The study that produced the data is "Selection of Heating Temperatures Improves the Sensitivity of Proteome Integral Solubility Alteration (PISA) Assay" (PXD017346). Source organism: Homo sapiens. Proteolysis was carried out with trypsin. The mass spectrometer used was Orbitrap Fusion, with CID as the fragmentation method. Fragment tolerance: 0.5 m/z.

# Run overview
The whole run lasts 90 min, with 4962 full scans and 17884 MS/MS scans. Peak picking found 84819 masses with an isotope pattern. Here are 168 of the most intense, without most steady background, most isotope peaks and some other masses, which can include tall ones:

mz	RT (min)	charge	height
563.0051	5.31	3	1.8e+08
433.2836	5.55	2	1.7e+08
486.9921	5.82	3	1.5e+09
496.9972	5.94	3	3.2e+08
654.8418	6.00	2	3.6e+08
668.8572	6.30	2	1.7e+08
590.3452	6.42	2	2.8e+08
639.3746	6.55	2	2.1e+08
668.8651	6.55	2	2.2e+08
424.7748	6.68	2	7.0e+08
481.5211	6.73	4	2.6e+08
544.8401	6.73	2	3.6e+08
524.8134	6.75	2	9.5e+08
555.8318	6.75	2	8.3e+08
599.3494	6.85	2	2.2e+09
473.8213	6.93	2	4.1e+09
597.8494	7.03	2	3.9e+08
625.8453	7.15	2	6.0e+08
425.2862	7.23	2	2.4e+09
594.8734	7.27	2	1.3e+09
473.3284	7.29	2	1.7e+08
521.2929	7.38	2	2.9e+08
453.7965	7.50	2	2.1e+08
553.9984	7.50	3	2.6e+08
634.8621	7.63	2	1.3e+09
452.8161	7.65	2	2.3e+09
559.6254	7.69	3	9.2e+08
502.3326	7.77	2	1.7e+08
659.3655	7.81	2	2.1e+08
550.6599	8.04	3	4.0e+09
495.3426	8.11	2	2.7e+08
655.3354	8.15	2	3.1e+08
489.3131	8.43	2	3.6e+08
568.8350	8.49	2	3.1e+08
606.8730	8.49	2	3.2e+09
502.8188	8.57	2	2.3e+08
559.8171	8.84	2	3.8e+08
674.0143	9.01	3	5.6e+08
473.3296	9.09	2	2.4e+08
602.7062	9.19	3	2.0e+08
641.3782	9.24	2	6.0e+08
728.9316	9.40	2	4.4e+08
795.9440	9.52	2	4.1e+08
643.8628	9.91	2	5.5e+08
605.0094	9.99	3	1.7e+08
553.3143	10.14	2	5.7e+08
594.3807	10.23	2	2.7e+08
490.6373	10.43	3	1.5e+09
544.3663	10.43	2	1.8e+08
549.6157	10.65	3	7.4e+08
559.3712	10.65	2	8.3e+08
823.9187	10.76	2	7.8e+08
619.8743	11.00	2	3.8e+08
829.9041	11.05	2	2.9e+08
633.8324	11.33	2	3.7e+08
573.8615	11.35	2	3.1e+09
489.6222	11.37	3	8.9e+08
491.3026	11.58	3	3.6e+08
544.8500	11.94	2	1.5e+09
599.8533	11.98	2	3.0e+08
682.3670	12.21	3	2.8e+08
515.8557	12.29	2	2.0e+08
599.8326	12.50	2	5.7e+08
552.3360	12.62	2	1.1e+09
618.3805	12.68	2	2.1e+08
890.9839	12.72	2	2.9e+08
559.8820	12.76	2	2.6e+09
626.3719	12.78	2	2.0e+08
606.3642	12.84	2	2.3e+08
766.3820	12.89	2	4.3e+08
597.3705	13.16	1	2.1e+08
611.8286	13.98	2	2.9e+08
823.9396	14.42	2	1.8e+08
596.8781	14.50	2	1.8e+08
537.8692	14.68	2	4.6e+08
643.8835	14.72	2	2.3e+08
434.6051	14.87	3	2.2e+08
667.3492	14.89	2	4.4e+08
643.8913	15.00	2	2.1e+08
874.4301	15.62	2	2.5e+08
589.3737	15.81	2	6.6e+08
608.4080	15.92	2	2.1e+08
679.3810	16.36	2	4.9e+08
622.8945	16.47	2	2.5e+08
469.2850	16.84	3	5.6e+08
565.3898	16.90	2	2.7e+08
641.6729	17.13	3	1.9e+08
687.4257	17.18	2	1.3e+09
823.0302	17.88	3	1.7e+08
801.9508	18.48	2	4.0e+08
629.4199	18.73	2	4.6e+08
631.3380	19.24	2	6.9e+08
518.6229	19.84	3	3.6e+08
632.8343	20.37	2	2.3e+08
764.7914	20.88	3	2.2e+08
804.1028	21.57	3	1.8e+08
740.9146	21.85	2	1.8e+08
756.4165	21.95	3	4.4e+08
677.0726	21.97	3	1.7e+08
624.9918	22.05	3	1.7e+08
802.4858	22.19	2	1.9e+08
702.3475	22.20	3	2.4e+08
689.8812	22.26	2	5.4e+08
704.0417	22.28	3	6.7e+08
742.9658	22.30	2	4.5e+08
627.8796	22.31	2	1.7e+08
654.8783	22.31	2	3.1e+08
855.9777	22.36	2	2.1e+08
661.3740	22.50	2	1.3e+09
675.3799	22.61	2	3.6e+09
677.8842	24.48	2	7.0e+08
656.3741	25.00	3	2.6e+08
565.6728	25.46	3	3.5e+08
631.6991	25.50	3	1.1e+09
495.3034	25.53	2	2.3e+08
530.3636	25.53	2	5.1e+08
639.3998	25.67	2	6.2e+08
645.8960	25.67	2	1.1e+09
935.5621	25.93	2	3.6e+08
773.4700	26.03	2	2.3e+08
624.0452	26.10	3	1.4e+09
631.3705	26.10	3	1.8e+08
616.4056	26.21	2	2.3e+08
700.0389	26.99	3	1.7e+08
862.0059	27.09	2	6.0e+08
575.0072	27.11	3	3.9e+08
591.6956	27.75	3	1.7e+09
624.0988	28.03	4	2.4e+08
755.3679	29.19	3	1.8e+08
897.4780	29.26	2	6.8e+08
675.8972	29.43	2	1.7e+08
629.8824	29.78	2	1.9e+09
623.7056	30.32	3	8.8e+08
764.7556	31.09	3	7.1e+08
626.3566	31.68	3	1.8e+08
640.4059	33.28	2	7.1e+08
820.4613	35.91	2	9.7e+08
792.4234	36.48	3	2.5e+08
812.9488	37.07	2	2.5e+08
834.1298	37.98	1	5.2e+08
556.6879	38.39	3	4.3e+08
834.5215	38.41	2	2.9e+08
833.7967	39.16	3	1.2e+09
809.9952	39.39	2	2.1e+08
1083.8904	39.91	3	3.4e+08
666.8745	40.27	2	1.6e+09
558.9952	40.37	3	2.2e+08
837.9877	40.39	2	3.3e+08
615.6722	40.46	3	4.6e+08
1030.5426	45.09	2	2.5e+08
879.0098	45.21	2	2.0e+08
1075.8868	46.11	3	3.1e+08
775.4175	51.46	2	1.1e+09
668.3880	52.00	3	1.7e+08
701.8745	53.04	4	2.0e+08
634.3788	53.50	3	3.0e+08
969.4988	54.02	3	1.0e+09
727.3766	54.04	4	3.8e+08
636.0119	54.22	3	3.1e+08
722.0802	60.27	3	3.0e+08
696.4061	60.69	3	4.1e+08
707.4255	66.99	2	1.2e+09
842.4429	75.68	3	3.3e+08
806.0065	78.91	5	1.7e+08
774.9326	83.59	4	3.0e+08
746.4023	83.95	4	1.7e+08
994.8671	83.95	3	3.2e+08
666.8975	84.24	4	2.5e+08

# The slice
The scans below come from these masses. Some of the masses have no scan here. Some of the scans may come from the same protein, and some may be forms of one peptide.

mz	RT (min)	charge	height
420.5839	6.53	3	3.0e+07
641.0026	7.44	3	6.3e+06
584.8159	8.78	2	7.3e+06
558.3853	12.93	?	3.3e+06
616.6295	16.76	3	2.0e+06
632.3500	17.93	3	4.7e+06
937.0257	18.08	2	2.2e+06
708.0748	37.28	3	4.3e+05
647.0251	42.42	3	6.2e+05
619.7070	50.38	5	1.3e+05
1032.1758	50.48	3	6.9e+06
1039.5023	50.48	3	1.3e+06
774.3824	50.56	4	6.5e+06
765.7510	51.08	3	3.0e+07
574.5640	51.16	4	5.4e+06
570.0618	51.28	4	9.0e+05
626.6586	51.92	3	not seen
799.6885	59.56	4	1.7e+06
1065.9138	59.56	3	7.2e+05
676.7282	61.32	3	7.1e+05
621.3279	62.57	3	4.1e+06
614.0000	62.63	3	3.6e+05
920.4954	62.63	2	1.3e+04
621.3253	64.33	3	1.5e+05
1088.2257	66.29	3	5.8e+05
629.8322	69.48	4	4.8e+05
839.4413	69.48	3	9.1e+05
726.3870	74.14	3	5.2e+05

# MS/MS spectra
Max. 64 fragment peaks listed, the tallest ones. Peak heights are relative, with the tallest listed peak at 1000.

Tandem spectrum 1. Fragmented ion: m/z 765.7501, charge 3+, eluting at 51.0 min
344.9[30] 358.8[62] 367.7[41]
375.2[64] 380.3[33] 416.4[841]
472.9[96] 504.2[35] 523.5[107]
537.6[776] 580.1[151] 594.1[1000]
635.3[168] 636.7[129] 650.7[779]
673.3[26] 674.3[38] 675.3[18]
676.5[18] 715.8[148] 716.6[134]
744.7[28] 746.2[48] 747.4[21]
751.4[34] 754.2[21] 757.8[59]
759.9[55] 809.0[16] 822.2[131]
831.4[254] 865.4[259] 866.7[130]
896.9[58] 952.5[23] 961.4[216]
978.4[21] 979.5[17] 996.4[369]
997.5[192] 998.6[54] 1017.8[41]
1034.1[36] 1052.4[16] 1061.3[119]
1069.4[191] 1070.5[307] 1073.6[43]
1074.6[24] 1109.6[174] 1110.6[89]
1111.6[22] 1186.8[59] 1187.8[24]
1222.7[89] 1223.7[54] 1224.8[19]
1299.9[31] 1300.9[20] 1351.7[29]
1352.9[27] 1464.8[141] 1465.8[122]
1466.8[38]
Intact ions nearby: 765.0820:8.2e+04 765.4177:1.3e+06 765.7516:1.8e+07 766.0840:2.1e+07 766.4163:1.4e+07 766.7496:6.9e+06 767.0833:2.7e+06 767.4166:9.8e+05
Best hit: [+229.1629]-K[+229.1629]EDLELIMTEMEISR - 0.99
Protein: Huntingtin-interacting protein K (HYPK, Q9NX55)
Identified fragments: b2++ at 358.8, y3+ at 375.2, b3++ at 416.4, b4++ at 472.9, y4+ at 504.2, b5++ at 537.6, b6++ at 594.1, y5+ at 635.3, b7++ at 650.7, b8++ at 715.8, b2+ at 716.6, prec-H2O+++ at 759.9, b10-H2O++ at 822.2, b3+ at 831.4, y7+ at 865.4, b12++ at 961.4, y8-H2O+ at 978.4, y8+ at 996.4, y8+ isotope at 997.5, b13++ at 1017.8, b14++ at 1061.3, b5+ at 1073.6, b5+ isotope at 1074.6, y9+ at 1109.6, y9+ isotope at 1110.6, b6+ at 1186.8, b6+ isotope at 1187.8, y10+ at 1222.7, y10+ isotope at 1223.7, b7+ at 1299.9, b7+ isotope at 1300.9, y11+ at 1351.7, y11+ isotope at 1352.9, y12+ at 1464.8, y12+ isotope at 1465.8

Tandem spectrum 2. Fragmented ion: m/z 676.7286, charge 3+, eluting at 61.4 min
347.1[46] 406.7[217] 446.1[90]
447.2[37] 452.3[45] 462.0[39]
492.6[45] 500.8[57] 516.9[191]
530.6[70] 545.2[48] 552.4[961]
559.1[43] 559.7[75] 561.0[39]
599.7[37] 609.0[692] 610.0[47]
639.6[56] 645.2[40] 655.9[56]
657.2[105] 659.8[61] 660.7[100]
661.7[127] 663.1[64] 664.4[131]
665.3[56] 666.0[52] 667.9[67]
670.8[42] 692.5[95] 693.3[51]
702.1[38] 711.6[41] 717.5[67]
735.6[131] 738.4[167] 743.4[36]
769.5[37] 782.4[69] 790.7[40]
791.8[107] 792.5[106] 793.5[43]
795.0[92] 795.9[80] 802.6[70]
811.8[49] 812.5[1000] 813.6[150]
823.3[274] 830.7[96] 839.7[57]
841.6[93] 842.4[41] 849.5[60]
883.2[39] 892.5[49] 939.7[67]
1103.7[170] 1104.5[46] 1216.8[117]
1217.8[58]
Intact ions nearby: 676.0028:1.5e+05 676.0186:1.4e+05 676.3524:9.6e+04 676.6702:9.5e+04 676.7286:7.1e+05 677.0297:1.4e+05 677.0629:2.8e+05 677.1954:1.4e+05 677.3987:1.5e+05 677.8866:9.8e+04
Best hit: [+229.1629]-INLFGEEALPGVLVTAR - 0.90
Protein: G-protein coupled receptor 161 (GPR161, Q8N6U8)
Identified fragments: y8++ at 406.7, y4+ at 446.1, y4+ isotope at 447.2, b7++ at 516.9, b8++ at 552.4, b9++ at 609.0, b10++ at 657.2, b4+ at 717.5, b12++ at 735.6, b13++ at 791.8, y8+ at 812.5, y8+ isotope at 813.6, b14++ at 841.6, b8+ at 1103.7, b8+ isotope at 1104.5, b9+ at 1216.8, b9+ isotope at 1217.8

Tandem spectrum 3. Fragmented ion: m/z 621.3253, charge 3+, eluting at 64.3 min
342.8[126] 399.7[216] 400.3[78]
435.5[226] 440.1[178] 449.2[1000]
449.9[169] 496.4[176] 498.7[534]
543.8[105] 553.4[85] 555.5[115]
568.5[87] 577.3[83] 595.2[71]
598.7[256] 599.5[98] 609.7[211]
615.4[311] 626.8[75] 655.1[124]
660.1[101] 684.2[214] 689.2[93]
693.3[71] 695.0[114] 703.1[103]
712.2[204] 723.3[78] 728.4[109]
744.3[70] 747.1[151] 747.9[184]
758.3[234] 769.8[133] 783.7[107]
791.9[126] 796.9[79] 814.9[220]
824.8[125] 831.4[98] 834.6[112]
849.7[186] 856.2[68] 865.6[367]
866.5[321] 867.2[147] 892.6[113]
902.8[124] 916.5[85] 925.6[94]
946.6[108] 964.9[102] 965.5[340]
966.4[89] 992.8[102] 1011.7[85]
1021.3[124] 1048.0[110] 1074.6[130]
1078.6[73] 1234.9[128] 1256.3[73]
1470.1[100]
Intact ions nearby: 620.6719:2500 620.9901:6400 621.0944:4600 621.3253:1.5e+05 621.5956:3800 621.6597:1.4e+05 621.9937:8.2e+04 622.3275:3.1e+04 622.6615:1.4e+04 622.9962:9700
Best hit: unidentified

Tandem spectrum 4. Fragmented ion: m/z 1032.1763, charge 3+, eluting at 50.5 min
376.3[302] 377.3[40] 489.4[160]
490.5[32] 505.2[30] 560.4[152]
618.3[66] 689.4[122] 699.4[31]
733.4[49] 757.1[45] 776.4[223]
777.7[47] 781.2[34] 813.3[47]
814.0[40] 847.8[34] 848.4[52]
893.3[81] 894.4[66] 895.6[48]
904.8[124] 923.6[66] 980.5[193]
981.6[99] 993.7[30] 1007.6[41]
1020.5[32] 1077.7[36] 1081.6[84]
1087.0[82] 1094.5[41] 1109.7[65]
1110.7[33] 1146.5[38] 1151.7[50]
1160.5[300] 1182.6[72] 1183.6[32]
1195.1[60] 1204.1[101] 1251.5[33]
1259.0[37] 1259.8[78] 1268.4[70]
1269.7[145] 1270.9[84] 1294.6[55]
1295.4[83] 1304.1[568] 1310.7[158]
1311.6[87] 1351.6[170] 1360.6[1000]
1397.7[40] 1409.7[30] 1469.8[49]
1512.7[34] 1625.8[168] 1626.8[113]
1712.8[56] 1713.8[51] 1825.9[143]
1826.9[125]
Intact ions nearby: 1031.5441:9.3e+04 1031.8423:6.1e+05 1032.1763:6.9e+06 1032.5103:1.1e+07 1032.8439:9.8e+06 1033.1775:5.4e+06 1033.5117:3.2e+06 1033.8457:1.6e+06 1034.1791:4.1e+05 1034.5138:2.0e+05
Best hit: [+229.1629]-QFLDC[+57.0215]STTQSDLSLC[+57.0215]EGFSEALK[+229.1629] - 0.98
Protein: Coiled-coil-helix-coiled-coil-helix domain-containing protein 10, mitochondrial (CHCHD10, Q8WYQ3)
Identified fragments: y1+ at 376.3, y1+ isotope at 377.3, y2+ at 489.4, y2+ isotope at 490.5, b2+ at 505.2, y3+ at 560.4, b3+ at 618.3, y4+ at 689.4, b4+ at 733.4, y5+ at 776.4, b12++ at 813.3, b5+ or y14++ at 893.3, y6+ at 923.6, y7+ or b6+ at 980.5, y16++ at 1007.6, b7+ at 1081.6, b17++ at 1087.0, y8+ at 1109.7, y8+ isotope at 1110.7, b18++ at 1160.5, b8+ at 1182.6, b8+ isotope at 1183.6, b20-H2O++ at 1259.0, y9+ at 1269.7, b21-H2O++ at 1294.6, b9+ at 1310.7, b9+ isotope at 1311.6, b22-H2O++ or b22-NH3++ at 1351.6, b22++ at 1360.6, b10+ at 1397.7, y11+ at 1469.8, b11+ at 1512.7, b12+ at 1625.8, b12+ isotope at 1626.8, b13+ at 1712.8, b13+ isotope at 1713.8, b14+ at 1825.9, b14+ isotope at 1826.9

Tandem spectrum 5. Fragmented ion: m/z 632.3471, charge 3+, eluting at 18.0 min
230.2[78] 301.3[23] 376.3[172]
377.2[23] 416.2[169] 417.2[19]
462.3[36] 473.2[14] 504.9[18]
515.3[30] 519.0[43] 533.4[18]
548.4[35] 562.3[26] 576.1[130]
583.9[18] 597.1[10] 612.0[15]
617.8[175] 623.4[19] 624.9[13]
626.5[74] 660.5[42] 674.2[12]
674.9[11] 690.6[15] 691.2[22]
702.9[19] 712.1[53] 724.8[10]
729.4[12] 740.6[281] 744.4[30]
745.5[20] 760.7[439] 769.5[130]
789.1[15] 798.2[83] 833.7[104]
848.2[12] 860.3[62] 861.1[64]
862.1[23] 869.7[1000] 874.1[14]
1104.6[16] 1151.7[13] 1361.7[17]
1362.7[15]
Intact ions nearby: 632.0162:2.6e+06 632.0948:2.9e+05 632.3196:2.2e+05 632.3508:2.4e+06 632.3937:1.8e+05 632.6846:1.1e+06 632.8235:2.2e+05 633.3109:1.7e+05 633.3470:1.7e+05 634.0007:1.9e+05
Best hit: no confident match

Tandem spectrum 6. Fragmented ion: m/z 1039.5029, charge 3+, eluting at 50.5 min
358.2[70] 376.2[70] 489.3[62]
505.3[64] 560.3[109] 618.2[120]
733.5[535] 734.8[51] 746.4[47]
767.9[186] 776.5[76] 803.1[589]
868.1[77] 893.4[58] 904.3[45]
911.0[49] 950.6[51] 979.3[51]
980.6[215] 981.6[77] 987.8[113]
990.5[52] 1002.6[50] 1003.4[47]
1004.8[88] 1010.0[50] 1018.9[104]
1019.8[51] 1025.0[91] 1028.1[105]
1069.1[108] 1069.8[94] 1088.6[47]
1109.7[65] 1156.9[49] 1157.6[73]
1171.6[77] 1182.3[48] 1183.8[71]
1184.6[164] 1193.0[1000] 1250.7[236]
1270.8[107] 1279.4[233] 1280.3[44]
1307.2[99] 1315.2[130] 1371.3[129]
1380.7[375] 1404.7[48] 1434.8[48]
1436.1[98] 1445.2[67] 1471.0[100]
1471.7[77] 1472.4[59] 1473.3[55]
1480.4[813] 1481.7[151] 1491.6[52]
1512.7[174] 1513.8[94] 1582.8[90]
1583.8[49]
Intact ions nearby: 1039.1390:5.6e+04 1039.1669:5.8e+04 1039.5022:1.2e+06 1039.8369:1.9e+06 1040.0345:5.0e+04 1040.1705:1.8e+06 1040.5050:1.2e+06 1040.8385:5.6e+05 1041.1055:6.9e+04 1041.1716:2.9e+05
Against scan 4, the neutral mass is about 21.98 Da heavier. Recurring here: that scan's b2+, b3+, b4+, b11+, y1+, y2+, y3+ and y5+. Shifted by that mass, divided by the ion's charge: scan 4's y11+ to 1491.6, y16++ to 1018.9.
Best hit: [+229.1629]-QFLDC[+57.0215]STTQSDLSLC[+57.0215]EGFSEALK[+229.1629] with a sodium ion in place of a proton (+21.982 Da); the site is not settled - 0.90
Protein: Coiled-coil-helix-coiled-coil-helix domain-containing protein 10, mitochondrial (CHCHD10, Q8WYQ3)
Identified fragments: y1+ at 376.2, y2+ at 489.3, b2+ at 505.3, y3+ at 560.3, b3+ at 618.2, b4+ at 733.5, y11++ at 746.4, y5+ at 776.5, y12++ at 803.1, b5+ at 893.4, y7+ or b6+ at 980.6, y16++ at 1018.9, y17++ or b16++ at 1069.1, b17-H2O++ at 1088.6, y19++ at 1193.0, b20++ at 1279.4, b22++ or y22-H2O++ at 1371.3, y10+ at 1404.7, y11+ at 1491.6, b11+ at 1512.7, b11+ isotope at 1513.8

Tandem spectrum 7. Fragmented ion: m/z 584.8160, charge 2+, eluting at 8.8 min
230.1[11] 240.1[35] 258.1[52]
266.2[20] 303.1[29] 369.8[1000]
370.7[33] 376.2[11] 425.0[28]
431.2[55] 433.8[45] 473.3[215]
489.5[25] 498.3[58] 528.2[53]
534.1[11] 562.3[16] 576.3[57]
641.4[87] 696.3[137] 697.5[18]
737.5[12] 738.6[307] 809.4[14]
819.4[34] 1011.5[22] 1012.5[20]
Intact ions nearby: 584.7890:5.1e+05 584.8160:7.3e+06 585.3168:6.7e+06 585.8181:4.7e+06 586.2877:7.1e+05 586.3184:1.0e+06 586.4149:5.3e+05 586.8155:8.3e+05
Best hit: [+42.0106]-MEQPPAPK[+229.1629] - 0.99
Protein: Serine/threonine-protein kinase 3 (STK3, Q13188)
Identified fragments: b2+ at 303.1, y5++ at 369.8, y1+ at 376.2, b3+ at 431.2, y6++ at 433.8, y2+ at 473.3, y7++ at 498.3, b4+ at 528.2, y4+ at 641.4, b6+ at 696.3, y5+ at 738.6

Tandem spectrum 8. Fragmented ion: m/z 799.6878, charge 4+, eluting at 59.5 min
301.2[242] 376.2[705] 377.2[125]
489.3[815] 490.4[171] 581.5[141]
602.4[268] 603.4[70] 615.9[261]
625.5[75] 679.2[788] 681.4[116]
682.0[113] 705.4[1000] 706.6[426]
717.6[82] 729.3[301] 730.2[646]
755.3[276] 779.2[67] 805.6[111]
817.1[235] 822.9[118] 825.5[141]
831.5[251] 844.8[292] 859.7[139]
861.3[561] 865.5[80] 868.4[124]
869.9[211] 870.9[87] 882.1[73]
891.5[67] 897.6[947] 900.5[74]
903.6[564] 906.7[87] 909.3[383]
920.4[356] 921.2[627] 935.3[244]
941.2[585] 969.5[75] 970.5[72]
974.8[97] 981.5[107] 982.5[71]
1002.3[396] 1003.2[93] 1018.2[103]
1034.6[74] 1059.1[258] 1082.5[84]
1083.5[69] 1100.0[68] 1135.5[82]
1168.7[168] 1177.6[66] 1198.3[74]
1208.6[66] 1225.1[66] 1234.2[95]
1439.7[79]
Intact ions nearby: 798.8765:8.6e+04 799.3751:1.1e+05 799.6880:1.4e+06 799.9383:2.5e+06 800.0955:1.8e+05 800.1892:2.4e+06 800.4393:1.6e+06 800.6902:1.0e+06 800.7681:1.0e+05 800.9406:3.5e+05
Best hit: [+229.1629]-APPPLPPVYSMETETPTAEDIQLLK[+229.1629] - 0.99
Protein: Serine/threonine-protein phosphatase 2A 56 kDa regulatory subunit delta isoform (PPP2R5D, Q14738)
Identified fragments: b1+ at 301.2, y1+ at 376.2, y1+ isotope at 377.2, y2+ at 489.3, y2+ isotope at 490.4, b9++ at 581.5, y3+ at 602.4, y3+ isotope at 603.4, b5+ at 705.4, b5+ isotope at 706.6, b12++ at 755.3, b13++ at 805.6, y5-H2O+ at 825.5, y13++ at 844.8, b14++ at 869.9, y14++ at 909.3, b15++ at 920.4, b16++ at 969.5, y15++ at 974.8, y16++ at 1018.2, y17++ at 1100.0, b20++ at 1177.6

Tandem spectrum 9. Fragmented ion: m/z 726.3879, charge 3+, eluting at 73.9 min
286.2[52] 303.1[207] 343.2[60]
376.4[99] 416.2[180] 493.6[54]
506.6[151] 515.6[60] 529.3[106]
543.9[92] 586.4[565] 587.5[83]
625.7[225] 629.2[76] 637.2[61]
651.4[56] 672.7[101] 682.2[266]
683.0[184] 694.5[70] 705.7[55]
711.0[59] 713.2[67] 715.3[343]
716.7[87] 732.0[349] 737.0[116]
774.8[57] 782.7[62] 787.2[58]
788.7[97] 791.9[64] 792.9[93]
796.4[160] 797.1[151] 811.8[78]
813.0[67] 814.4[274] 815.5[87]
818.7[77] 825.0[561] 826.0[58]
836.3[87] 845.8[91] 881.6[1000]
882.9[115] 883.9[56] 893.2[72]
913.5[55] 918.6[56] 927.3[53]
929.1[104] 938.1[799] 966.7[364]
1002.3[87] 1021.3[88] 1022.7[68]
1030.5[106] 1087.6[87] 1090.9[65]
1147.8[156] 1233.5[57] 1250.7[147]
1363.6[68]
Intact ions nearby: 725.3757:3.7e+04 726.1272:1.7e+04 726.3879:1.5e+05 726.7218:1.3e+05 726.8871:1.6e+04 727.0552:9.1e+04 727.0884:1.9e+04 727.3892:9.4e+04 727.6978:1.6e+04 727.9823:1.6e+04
Best hit: [+229.1629]-LPDDC[+57.0215]TVGYIVEGLLGAR - 0.99
Protein: Beta-1,3-N-acetylglucosaminyltransferase radical fringe (RFNG, Q9Y644)
Identified fragments: y3+ at 303.1, b1+ at 343.2, y4+ at 416.2, y5+ at 529.3, y6+ at 586.4, y6+ isotope at 587.5, b9++ at 625.7, b10++ at 682.2, y7+ at 715.3, b11++ at 732.0, b12++ or y8-H2O+ at 796.4, y15++ at 811.8, y8+ at 814.4, y8+ isotope at 815.5, b13++ at 825.0, b14++ at 881.6, b6-H2O+ at 913.5, b15-H2O++ at 929.1, b15++ at 938.1, b16++ at 966.7, b17++ at 1002.3, b7+ at 1030.5, b8+ at 1087.6, b9+ at 1250.7, b10+ at 1363.6

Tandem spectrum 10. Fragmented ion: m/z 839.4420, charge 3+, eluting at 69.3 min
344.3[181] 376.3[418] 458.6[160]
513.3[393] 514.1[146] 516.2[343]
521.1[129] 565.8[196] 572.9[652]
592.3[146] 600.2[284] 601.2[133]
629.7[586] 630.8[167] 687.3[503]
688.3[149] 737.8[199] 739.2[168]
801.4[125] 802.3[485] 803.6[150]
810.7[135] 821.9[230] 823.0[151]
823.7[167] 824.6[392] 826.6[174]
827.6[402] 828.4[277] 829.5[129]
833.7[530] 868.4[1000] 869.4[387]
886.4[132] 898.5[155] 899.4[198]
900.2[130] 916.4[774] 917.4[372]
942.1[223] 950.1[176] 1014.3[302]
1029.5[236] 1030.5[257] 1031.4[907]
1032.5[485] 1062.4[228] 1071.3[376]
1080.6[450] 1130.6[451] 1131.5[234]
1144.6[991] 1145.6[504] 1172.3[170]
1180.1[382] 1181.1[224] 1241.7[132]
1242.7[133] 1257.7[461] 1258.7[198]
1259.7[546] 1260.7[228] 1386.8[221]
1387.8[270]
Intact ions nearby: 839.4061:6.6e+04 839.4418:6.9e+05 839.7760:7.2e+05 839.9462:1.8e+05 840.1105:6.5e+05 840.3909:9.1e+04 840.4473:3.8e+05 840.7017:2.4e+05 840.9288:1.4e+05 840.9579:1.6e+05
Best hit: [+229.1629]-AGYAFEYLIETLNDSSHK[+229.1629] - 0.99
Protein: Iron-responsive element-binding protein 2 (IREB2, P48200)
Identified fragments: y4++ at 344.3, y1+ at 376.3, y10+++ or y6++ at 458.6, y2+ at 513.3, y2+ isotope at 514.1, y8++ at 565.8, b4+ at 592.3, y3+ at 600.2, y3+ isotope at 601.2, b9++ at 629.7, y4+ at 687.3, y4+ isotope at 688.3, b12++ at 801.4, y5+ at 802.3, prec-H2O+++ at 833.7, b6+ at 868.4, b6+ isotope at 869.4, y6-H2O+ at 898.5, y6-NH3+ at 899.4, y6+ at 916.4, y6+ isotope at 917.4, b15-H2O++ at 950.1, y7+ at 1029.5, b7+ at 1031.4, b7+ isotope at 1032.5, b17++ at 1071.3, y8+ at 1130.6, y8+ isotope at 1131.5, b8+ at 1144.6, b8+ isotope at 1145.6, b9+ at 1257.7, b9+ isotope at 1258.7, y9+ at 1259.7, y9+ isotope at 1260.7, b10+ at 1386.8

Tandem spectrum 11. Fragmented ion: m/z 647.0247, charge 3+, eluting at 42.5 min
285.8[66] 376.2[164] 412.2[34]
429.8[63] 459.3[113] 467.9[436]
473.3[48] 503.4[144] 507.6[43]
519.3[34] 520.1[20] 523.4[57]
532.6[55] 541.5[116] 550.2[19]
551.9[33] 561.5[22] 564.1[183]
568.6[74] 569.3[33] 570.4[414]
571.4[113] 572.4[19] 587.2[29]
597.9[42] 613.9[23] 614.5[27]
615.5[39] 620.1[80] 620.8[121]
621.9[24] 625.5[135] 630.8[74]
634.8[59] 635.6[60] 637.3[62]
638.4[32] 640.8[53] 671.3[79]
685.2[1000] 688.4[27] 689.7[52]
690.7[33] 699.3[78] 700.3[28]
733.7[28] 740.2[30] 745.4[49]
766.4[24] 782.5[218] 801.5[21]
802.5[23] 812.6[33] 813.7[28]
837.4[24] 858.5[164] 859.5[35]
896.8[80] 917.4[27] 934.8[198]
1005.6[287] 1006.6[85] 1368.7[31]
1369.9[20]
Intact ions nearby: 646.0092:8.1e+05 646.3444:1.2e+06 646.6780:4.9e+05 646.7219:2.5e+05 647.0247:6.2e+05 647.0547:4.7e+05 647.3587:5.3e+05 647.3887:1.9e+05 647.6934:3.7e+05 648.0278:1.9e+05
Best hit: [+229.1629]-SADLEIFPAENFK[+229.1629] - 0.99
Protein: AP-4 complex subunit epsilon-1 (AP4E1, Q9UPM8)
Identified fragments: y1+ at 376.2, b6++ at 429.8, y6++ at 467.9, b7++ or b3+ at 503.4, y2+ at 523.4, y7++ at 541.5, b8++ at 551.9, y8++ at 597.9, y3+ at 637.3, y3+ isotope at 638.4, b5+ at 745.4, y4+ at 766.4, b12++ at 782.5, y5+ at 837.4, b6+ at 858.5, b6+ isotope at 859.5, y6+ at 934.8, b7+ at 1005.6, b7+ isotope at 1006.6

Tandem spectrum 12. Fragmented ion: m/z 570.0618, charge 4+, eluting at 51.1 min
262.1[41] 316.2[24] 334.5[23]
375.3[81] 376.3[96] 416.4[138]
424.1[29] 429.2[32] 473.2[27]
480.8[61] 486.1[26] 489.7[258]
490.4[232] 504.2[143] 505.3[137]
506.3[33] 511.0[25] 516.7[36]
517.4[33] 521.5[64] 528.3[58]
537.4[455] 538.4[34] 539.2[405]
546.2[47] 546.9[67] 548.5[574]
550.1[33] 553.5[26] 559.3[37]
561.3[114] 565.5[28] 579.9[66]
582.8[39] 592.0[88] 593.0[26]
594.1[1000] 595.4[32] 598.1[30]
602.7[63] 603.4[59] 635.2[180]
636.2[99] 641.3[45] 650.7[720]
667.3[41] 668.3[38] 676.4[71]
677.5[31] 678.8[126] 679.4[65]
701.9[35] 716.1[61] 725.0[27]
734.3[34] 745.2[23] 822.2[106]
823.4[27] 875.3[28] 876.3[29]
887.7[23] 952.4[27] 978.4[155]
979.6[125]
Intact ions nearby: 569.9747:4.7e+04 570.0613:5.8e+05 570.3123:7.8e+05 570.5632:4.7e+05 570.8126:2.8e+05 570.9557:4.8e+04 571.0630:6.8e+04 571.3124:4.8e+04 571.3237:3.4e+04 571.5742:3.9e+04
Relative to scan 1, this peptide measures about 18.01 Da lighter. Recurring here: scan 1's b3++, b5++, b6++, b7++, y3+, y4+ and y5+. Shifted by that mass: that scan's y8+ to 978.4.
Best hit: [+229.1629]-K[+229.1629]EDLELIMT[-18.0106]EMEISR - 0.65; or [+229.1629]-K[+229.1629]EDLELIMTE[-18.0106]MEISR - 0.25
The fragments leave the site open.
Protein: Huntingtin-interacting protein K (HYPK, Q9NX55)
Identified fragments for the leading candidate: y2+ at 262.1, y3+ at 375.3, b3++ at 416.4, y8++ at 489.7, y4+ at 504.2, b5++ at 537.4, y9++ at 546.2, b6++ at 594.1, y10++ at 602.7, y5+ at 635.2, y5+ isotope at 636.2, b7++ at 650.7, y11++ at 667.3, b10++ at 822.2, y8+ at 978.4

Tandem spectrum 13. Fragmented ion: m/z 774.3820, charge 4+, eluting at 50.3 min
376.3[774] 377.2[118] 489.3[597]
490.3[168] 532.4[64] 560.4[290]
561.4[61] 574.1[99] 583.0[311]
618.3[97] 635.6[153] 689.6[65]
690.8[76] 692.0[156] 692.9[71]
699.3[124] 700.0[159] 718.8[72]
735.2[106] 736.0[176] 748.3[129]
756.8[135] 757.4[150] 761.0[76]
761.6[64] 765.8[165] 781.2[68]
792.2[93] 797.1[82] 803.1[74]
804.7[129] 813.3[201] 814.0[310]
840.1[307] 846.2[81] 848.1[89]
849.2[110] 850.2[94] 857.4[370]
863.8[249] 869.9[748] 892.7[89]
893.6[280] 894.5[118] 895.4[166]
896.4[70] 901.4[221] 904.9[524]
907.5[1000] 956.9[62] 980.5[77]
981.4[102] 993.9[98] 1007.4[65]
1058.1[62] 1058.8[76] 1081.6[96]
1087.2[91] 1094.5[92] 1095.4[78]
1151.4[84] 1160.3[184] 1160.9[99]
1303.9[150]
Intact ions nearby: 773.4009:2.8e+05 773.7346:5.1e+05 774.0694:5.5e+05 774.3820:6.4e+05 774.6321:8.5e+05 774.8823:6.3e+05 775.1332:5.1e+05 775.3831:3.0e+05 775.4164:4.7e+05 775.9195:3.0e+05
The same neutral mass as scan 4, at another charge and at about the same time. Recurring here: scan 4's b7+, b12++, b18++, y1+, y2+, y3+, y4+ and y16++.
Best hit: [+229.1629]-QFLDC[+57.0215]STTQSDLSLC[+57.0215]EGFSEALK[+229.1629] - 0.99
Protein: Coiled-coil-helix-coiled-coil-helix domain-containing protein 10, mitochondrial (CHCHD10, Q8WYQ3)
Identified fragments: y1+ at 376.3, y1+ isotope at 377.2, y2+ at 489.3, y2+ isotope at 490.3, y3+ at 560.4, y3+ isotope at 561.4, b3+ at 618.3, y4+ at 689.6, y10++ at 692.0, y11++ at 735.2, b11++ at 756.8, y12++ at 792.2, b12++ at 813.3, b13-H2O++ at 848.1, b13++ at 857.4, y15++ at 956.9, b15++ at 993.9, y16++ at 1007.4, b7+ at 1081.6, b18++ at 1160.3, b21++ at 1303.9

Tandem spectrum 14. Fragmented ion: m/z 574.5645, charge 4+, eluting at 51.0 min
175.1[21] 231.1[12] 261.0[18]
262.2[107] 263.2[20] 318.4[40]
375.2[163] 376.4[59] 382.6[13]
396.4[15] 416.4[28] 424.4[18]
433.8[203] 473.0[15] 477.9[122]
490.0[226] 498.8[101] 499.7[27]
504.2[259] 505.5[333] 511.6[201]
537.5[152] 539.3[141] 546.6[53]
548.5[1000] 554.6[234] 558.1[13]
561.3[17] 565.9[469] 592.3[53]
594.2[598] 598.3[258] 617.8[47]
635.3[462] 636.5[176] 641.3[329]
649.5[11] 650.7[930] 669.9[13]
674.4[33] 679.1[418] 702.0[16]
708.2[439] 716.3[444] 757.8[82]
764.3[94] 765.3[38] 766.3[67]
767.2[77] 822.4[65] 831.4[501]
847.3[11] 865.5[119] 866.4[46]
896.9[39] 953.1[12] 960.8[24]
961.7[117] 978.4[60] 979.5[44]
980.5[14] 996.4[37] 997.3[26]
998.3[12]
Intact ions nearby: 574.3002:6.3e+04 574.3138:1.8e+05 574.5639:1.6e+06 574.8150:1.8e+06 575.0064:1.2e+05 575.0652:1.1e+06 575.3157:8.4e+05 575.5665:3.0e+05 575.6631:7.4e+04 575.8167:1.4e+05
Same neutral mass as scan 1, at another charge and at about the same time. Shared peaks include scan 1's b5++, b6++, b7++, y3+, y4+, y5+, y7+ and y8+.
Best hit: [+229.1629]-K[+229.1629]EDLELIMTEMEISR - 0.99
Protein: Huntingtin-interacting protein K (HYPK, Q9NX55)
Identified fragments: y1+ at 175.1, y2+ at 262.2, y5++ at 318.4, y3+ at 375.2, y3+ isotope at 376.4, b3++ at 416.4, y8++ at 498.8, y4+ at 504.2, b5++ at 537.5, b6++ at 594.2, y5+ at 635.3, b7-H2O++ at 641.3, b7++ at 650.7, b8++ or b2+ at 716.3, y6+ at 764.3, y6+ isotope at 765.3, b9++ at 766.3, b3+ at 831.4, y7+ at 865.5, y7+ isotope at 866.4, b11++ at 896.9, y8-H2O+ at 978.4, y8-H2O+ isotope at 979.5, y8+ at 996.4, y8+ isotope at 997.3

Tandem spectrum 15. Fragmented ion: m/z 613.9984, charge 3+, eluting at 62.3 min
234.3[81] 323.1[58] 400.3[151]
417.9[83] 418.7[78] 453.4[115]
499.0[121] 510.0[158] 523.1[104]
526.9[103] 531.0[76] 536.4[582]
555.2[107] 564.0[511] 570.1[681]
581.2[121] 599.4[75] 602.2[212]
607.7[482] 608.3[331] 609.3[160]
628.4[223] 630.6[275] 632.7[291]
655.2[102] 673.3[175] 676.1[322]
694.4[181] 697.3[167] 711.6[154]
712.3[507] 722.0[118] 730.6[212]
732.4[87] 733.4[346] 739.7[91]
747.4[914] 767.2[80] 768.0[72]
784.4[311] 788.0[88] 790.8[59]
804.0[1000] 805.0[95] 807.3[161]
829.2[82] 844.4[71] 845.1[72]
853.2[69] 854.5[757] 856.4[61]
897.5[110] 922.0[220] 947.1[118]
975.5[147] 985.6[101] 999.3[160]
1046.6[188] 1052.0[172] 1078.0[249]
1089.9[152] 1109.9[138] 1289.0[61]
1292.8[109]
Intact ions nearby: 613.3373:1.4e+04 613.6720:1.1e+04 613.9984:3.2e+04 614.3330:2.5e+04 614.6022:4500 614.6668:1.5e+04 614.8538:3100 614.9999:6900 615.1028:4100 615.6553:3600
Best hit: [+229.1629]-EHMGNVVEALIALTN - 0.95
Protein: Huntingtin-interacting protein K (HYPK, Q9NX55)
Identified fragments: y2+ at 234.3, b7++ at 499.0, prec-H2O+++ at 608.3, b10++ at 655.2, b11++ at 712.3, y14-H2O++ at 732.4, b12++ at 747.4, b13++ at 804.0, y8+ at 844.4, b14++ at 854.5, b6+ at 897.5

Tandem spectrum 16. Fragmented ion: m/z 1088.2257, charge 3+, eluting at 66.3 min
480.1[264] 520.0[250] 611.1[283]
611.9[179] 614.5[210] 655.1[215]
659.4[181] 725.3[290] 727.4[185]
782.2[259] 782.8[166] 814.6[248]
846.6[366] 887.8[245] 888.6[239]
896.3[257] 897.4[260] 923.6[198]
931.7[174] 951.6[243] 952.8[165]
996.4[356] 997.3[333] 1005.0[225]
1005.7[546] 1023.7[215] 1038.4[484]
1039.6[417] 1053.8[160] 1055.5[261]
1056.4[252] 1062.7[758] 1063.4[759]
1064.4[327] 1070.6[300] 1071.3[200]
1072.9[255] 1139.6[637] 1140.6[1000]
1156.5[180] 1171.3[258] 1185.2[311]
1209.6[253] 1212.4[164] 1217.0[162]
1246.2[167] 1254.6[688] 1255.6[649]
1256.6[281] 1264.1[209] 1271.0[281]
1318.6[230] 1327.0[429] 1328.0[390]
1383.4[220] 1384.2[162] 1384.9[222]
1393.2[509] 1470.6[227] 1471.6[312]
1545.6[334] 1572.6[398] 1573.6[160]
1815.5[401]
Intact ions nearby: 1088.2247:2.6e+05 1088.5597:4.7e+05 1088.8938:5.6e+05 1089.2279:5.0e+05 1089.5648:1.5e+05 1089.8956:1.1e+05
Best hit: [+229.1629]-LTGILSHSPSLLNETSEN[+0.9840]GWTALMYAAR - 0.98
Protein: NAD-capped RNA hydrolase NUDT12 (NUDT12, Q9BQG2)
Identified fragments: y4+ at 480.1, b8++ at 520.0, y5+ at 611.1, b4+ at 614.5, b12++ at 725.3, b5+ at 727.4, b13++ at 782.2, b6+ at 814.6, b14++ at 846.6, y8+ at 896.3, b15++ at 897.4, a7+ at 923.6, b16-H2O++ at 931.7, b7+ at 951.6, b7+ isotope at 952.8, b17++ at 1005.0, b8+ at 1038.4, y19-H2O++ at 1055.5, b18++ at 1062.7, y10+ at 1139.6, y21++ at 1156.5, y11+ at 1254.6, y11+ isotope at 1255.6, b23++ at 1327.0, y12+ at 1383.4, y13+ at 1470.6

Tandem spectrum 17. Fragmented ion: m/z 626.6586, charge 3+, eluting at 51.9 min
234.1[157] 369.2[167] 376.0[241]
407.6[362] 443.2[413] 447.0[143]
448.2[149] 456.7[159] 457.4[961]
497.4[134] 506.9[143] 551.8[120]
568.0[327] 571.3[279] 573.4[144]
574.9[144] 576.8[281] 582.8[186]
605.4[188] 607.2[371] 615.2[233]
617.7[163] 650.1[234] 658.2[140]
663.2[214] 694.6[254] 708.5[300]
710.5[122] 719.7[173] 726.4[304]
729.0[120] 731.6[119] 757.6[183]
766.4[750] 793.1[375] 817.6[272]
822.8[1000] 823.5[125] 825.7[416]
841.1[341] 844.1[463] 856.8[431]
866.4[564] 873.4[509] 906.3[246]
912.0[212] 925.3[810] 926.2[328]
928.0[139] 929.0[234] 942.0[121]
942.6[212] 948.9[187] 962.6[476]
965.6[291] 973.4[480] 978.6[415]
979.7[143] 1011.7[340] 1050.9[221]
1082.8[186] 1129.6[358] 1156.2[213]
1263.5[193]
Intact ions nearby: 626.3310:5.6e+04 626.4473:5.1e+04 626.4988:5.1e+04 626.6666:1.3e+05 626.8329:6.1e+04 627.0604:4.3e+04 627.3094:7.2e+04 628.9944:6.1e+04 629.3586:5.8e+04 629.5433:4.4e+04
Best hit: unknown

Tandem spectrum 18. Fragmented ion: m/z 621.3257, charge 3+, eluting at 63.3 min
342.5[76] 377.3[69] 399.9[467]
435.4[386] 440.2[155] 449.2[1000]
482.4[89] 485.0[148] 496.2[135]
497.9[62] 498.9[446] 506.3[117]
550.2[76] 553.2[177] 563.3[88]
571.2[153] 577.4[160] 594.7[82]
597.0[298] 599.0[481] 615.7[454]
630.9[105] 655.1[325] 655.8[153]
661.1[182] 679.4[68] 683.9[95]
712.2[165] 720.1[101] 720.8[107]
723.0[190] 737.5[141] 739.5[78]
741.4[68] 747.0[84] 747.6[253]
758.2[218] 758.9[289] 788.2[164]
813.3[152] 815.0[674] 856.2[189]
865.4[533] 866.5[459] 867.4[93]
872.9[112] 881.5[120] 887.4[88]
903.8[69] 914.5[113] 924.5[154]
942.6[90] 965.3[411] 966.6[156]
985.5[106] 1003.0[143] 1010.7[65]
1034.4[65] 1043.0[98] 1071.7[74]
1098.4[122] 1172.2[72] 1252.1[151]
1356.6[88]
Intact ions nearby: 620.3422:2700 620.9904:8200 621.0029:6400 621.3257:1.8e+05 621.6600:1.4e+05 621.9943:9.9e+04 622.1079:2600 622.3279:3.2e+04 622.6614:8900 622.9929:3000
Best hit: no confident match

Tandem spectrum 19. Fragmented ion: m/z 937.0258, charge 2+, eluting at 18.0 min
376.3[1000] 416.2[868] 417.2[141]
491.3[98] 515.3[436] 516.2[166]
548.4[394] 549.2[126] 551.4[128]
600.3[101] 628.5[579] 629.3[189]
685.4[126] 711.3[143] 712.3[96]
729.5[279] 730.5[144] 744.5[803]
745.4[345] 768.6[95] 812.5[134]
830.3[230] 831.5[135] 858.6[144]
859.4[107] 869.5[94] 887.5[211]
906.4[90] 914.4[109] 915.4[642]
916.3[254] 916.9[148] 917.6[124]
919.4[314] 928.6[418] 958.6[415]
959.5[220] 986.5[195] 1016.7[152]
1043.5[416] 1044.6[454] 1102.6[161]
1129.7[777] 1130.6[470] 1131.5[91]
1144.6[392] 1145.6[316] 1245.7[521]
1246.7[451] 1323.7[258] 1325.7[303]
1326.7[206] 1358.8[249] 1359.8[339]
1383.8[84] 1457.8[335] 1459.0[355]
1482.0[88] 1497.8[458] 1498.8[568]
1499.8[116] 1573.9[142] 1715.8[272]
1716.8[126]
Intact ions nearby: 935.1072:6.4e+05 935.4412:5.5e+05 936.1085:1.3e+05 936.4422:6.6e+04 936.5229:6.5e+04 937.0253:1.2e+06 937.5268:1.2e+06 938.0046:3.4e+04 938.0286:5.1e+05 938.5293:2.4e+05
Best hit: [+229.1629]-ADVLTTGAGNPVGDK[+229.1629] - 0.99
Protein: Catalase (CAT, P04040)
Identified fragments: y1+ at 376.3, b2+ at 416.2, b2+ isotope at 417.2, y2+ at 491.3, b3+ at 515.3, b3+ isotope at 516.2, y3+ at 548.4, y3+ isotope at 549.2, a4+ at 600.3, b4+ at 628.5, b4+ isotope at 629.3, b5-H2O+ at 711.3, b5+ at 729.5, b5+ isotope at 730.5, y5+ at 744.5, y5+ isotope at 745.4, b6-H2O+ at 812.5, b6+ at 830.3, b6+ isotope at 831.5, y6+ at 858.6, b7-H2O+ at 869.5, b7+ at 887.5, y7+ at 915.4, y7+ isotope at 916.3, b8+ at 958.6, b8+ isotope at 959.5, y8+ at 986.5, y9+ at 1043.5, b10+ at 1129.7, b10+ isotope at 1130.6, y10+ at 1144.6, y10+ isotope at 1145.6, y11+ at 1245.7, y11+ isotope at 1246.7, b12+ at 1325.7, b12+ isotope at 1326.7, y12+ at 1358.8, y13+ at 1457.8, y13+ isotope at 1459.0, b14+ at 1497.8

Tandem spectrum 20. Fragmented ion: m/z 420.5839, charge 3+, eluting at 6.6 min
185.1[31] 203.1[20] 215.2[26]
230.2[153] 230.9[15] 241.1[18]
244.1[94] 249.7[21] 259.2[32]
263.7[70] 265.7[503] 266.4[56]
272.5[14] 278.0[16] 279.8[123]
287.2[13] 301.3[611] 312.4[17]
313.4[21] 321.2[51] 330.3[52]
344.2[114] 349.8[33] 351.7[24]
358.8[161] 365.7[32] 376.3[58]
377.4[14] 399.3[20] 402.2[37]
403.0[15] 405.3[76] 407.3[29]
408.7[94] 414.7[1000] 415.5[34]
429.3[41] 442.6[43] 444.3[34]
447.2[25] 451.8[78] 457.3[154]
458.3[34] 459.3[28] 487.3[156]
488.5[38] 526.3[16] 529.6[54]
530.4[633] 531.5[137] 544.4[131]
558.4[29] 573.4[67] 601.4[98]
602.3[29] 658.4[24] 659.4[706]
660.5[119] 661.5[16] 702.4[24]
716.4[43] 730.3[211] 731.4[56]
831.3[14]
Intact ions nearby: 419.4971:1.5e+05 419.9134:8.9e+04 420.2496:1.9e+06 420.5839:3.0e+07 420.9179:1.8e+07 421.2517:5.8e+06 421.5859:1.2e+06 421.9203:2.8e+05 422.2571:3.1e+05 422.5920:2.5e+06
Best hit: [+229.1629]-NLSDAAT[-18.0106]K[+229.1629] - 0.90
Protein: Catenin beta-1 (CTNNB1, P35222)
Identified fragments: y2++ at 230.2, y3++ at 265.7, y4++ at 301.3, b4++ at 330.3, b1+ at 344.2, y5++ at 358.8, b5++ at 365.7, y1+ at 376.3, y1+ isotope at 377.4, y6++ at 402.2, prec-H2O+++ at 414.7, a2+ at 429.3, b2+ at 457.3, b2+ isotope at 458.3, y3+ at 530.4, y3+ isotope at 531.5, b3+ at 544.4, y4+ at 601.4, y4+ isotope at 602.3, b4+ at 659.4, b4+ isotope at 660.5, y5+ at 716.4, b5+ at 730.3, b5+ isotope at 731.4

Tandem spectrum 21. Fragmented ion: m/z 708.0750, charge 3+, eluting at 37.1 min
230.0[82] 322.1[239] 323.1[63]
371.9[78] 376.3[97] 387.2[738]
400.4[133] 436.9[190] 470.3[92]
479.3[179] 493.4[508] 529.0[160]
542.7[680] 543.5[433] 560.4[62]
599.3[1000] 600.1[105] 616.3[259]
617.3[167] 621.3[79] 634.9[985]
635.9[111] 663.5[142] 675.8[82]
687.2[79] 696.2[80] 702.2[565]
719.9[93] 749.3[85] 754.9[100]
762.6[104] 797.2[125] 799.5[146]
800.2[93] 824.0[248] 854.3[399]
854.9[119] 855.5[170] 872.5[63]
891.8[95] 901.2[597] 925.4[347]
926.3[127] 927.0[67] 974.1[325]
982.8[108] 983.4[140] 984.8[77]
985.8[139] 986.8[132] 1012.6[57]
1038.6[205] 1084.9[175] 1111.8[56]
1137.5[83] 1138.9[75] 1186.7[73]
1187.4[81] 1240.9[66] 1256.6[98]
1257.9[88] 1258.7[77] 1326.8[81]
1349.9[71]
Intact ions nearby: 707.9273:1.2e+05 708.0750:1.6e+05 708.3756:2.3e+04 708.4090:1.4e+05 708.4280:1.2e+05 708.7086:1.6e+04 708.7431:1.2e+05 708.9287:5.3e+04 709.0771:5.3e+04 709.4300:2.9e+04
Best hit: [+229.1629]-K[+229.1629]ADVIVLAGTVC[+57.0215]DFR - 0.99
Protein: 2-hydroxyacyl-CoA lyase 2 (ILVBL, A1L0T0)
Identified fragments: y2+ at 322.1, b3++ at 387.2, b4++ or y3+ at 436.9, b5++ at 493.4, b6++ at 542.7, y10-H2O++ at 560.4, b7++ at 599.3, b8++ at 634.9, b9++ at 663.5, y12++ at 675.8, y5+ at 696.2, prec-H2O+++ at 702.2, y6+ at 797.2, y7+ at 854.3, b4-NH3+ at 855.5, b4+ at 872.5, b13++ at 901.2, y8+ at 925.4, y8+ isotope at 926.3, b5+ at 985.8, y9+ at 1038.6, y10+ at 1137.5, y12+ at 1349.9

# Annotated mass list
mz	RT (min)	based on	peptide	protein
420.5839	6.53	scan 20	[+229.1629]-NLSDAAT[-18.0106]K[+229.1629]	CTNNB1
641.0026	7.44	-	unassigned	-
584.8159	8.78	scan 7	[+42.0106]-MEQPPAPK[+229.1629]	STK3
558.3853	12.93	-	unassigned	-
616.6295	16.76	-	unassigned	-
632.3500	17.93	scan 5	unassigned	-
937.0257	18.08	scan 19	[+229.1629]-ADVLTTGAGNPVGDK[+229.1629]	CAT
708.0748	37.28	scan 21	[+229.1629]-K[+229.1629]ADVIVLAGTVC[+57.0215]DFR	ILVBL
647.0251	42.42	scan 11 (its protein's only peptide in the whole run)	[+229.1629]-SADLEIFPAENFK[+229.1629]	AP4E1 (rests on one peptide)
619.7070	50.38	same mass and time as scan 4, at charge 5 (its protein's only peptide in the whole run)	[+229.1629]-QFLDC[+57.0215]STTQSDLSLC[+57.0215]EGFSEALK[+229.1629]	CHCHD10 (rests on one peptide)
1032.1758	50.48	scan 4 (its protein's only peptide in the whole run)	[+229.1629]-QFLDC[+57.0215]STTQSDLSLC[+57.0215]EGFSEALK[+229.1629]	CHCHD10 (rests on one peptide)
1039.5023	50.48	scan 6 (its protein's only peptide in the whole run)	[+229.1629]-QFLDC[+57.0215]STTQSDLSLC[+57.0215]EGFSEALK[+229.1629] plus a sodium ion in place of a proton (+21.982 Da), site not determined	CHCHD10 (rests on one peptide)
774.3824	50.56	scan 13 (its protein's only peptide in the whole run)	[+229.1629]-QFLDC[+57.0215]STTQSDLSLC[+57.0215]EGFSEALK[+229.1629]	CHCHD10 (rests on one peptide)
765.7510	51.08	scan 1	[+229.1629]-K[+229.1629]EDLELIMTEMEISR	HYPK
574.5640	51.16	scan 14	[+229.1629]-K[+229.1629]EDLELIMTEMEISR	HYPK
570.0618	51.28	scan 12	[+229.1629]-K[+229.1629]EDLELIMT[-18.0106]EMEISR (site uncertain)	HYPK
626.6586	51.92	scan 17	unassigned	-
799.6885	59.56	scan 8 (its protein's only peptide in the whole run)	[+229.1629]-APPPLPPVYSMETETPTAEDIQLLK[+229.1629]	PPP2R5D (rests on one peptide)
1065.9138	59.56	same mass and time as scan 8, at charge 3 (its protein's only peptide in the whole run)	[+229.1629]-APPPLPPVYSMETETPTAEDIQLLK[+229.1629]	PPP2R5D (rests on one peptide)
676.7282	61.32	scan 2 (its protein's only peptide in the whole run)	[+229.1629]-INLFGEEALPGVLVTAR	GPR161 (rests on one peptide)
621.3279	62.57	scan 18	unassigned	-
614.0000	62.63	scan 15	[+229.1629]-EHMGNVVEALIALTN	HYPK
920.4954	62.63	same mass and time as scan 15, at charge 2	[+229.1629]-EHMGNVVEALIALTN	HYPK
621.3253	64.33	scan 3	unassigned	-
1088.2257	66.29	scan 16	[+229.1629]-LTGILSHSPSLLNETSEN[+0.9840]GWTALMYAAR	NUDT12
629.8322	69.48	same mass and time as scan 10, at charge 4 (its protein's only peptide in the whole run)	[+229.1629]-AGYAFEYLIETLNDSSHK[+229.1629]	IREB2 (rests on one peptide)
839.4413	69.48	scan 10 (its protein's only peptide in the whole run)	[+229.1629]-AGYAFEYLIETLNDSSHK[+229.1629]	IREB2 (rests on one peptide)
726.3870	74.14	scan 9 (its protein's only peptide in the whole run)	[+229.1629]-LPDDC[+57.0215]TVGYIVEGLLGAR	RFNG (rests on one peptide)

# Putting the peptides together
- Scans 1, 12, 14 and 15: 2 peptides of Huntingtin-interacting protein K (HYPK, Q9NX55). These scans cover residues 84-98 and 107-121 of its 121 residues.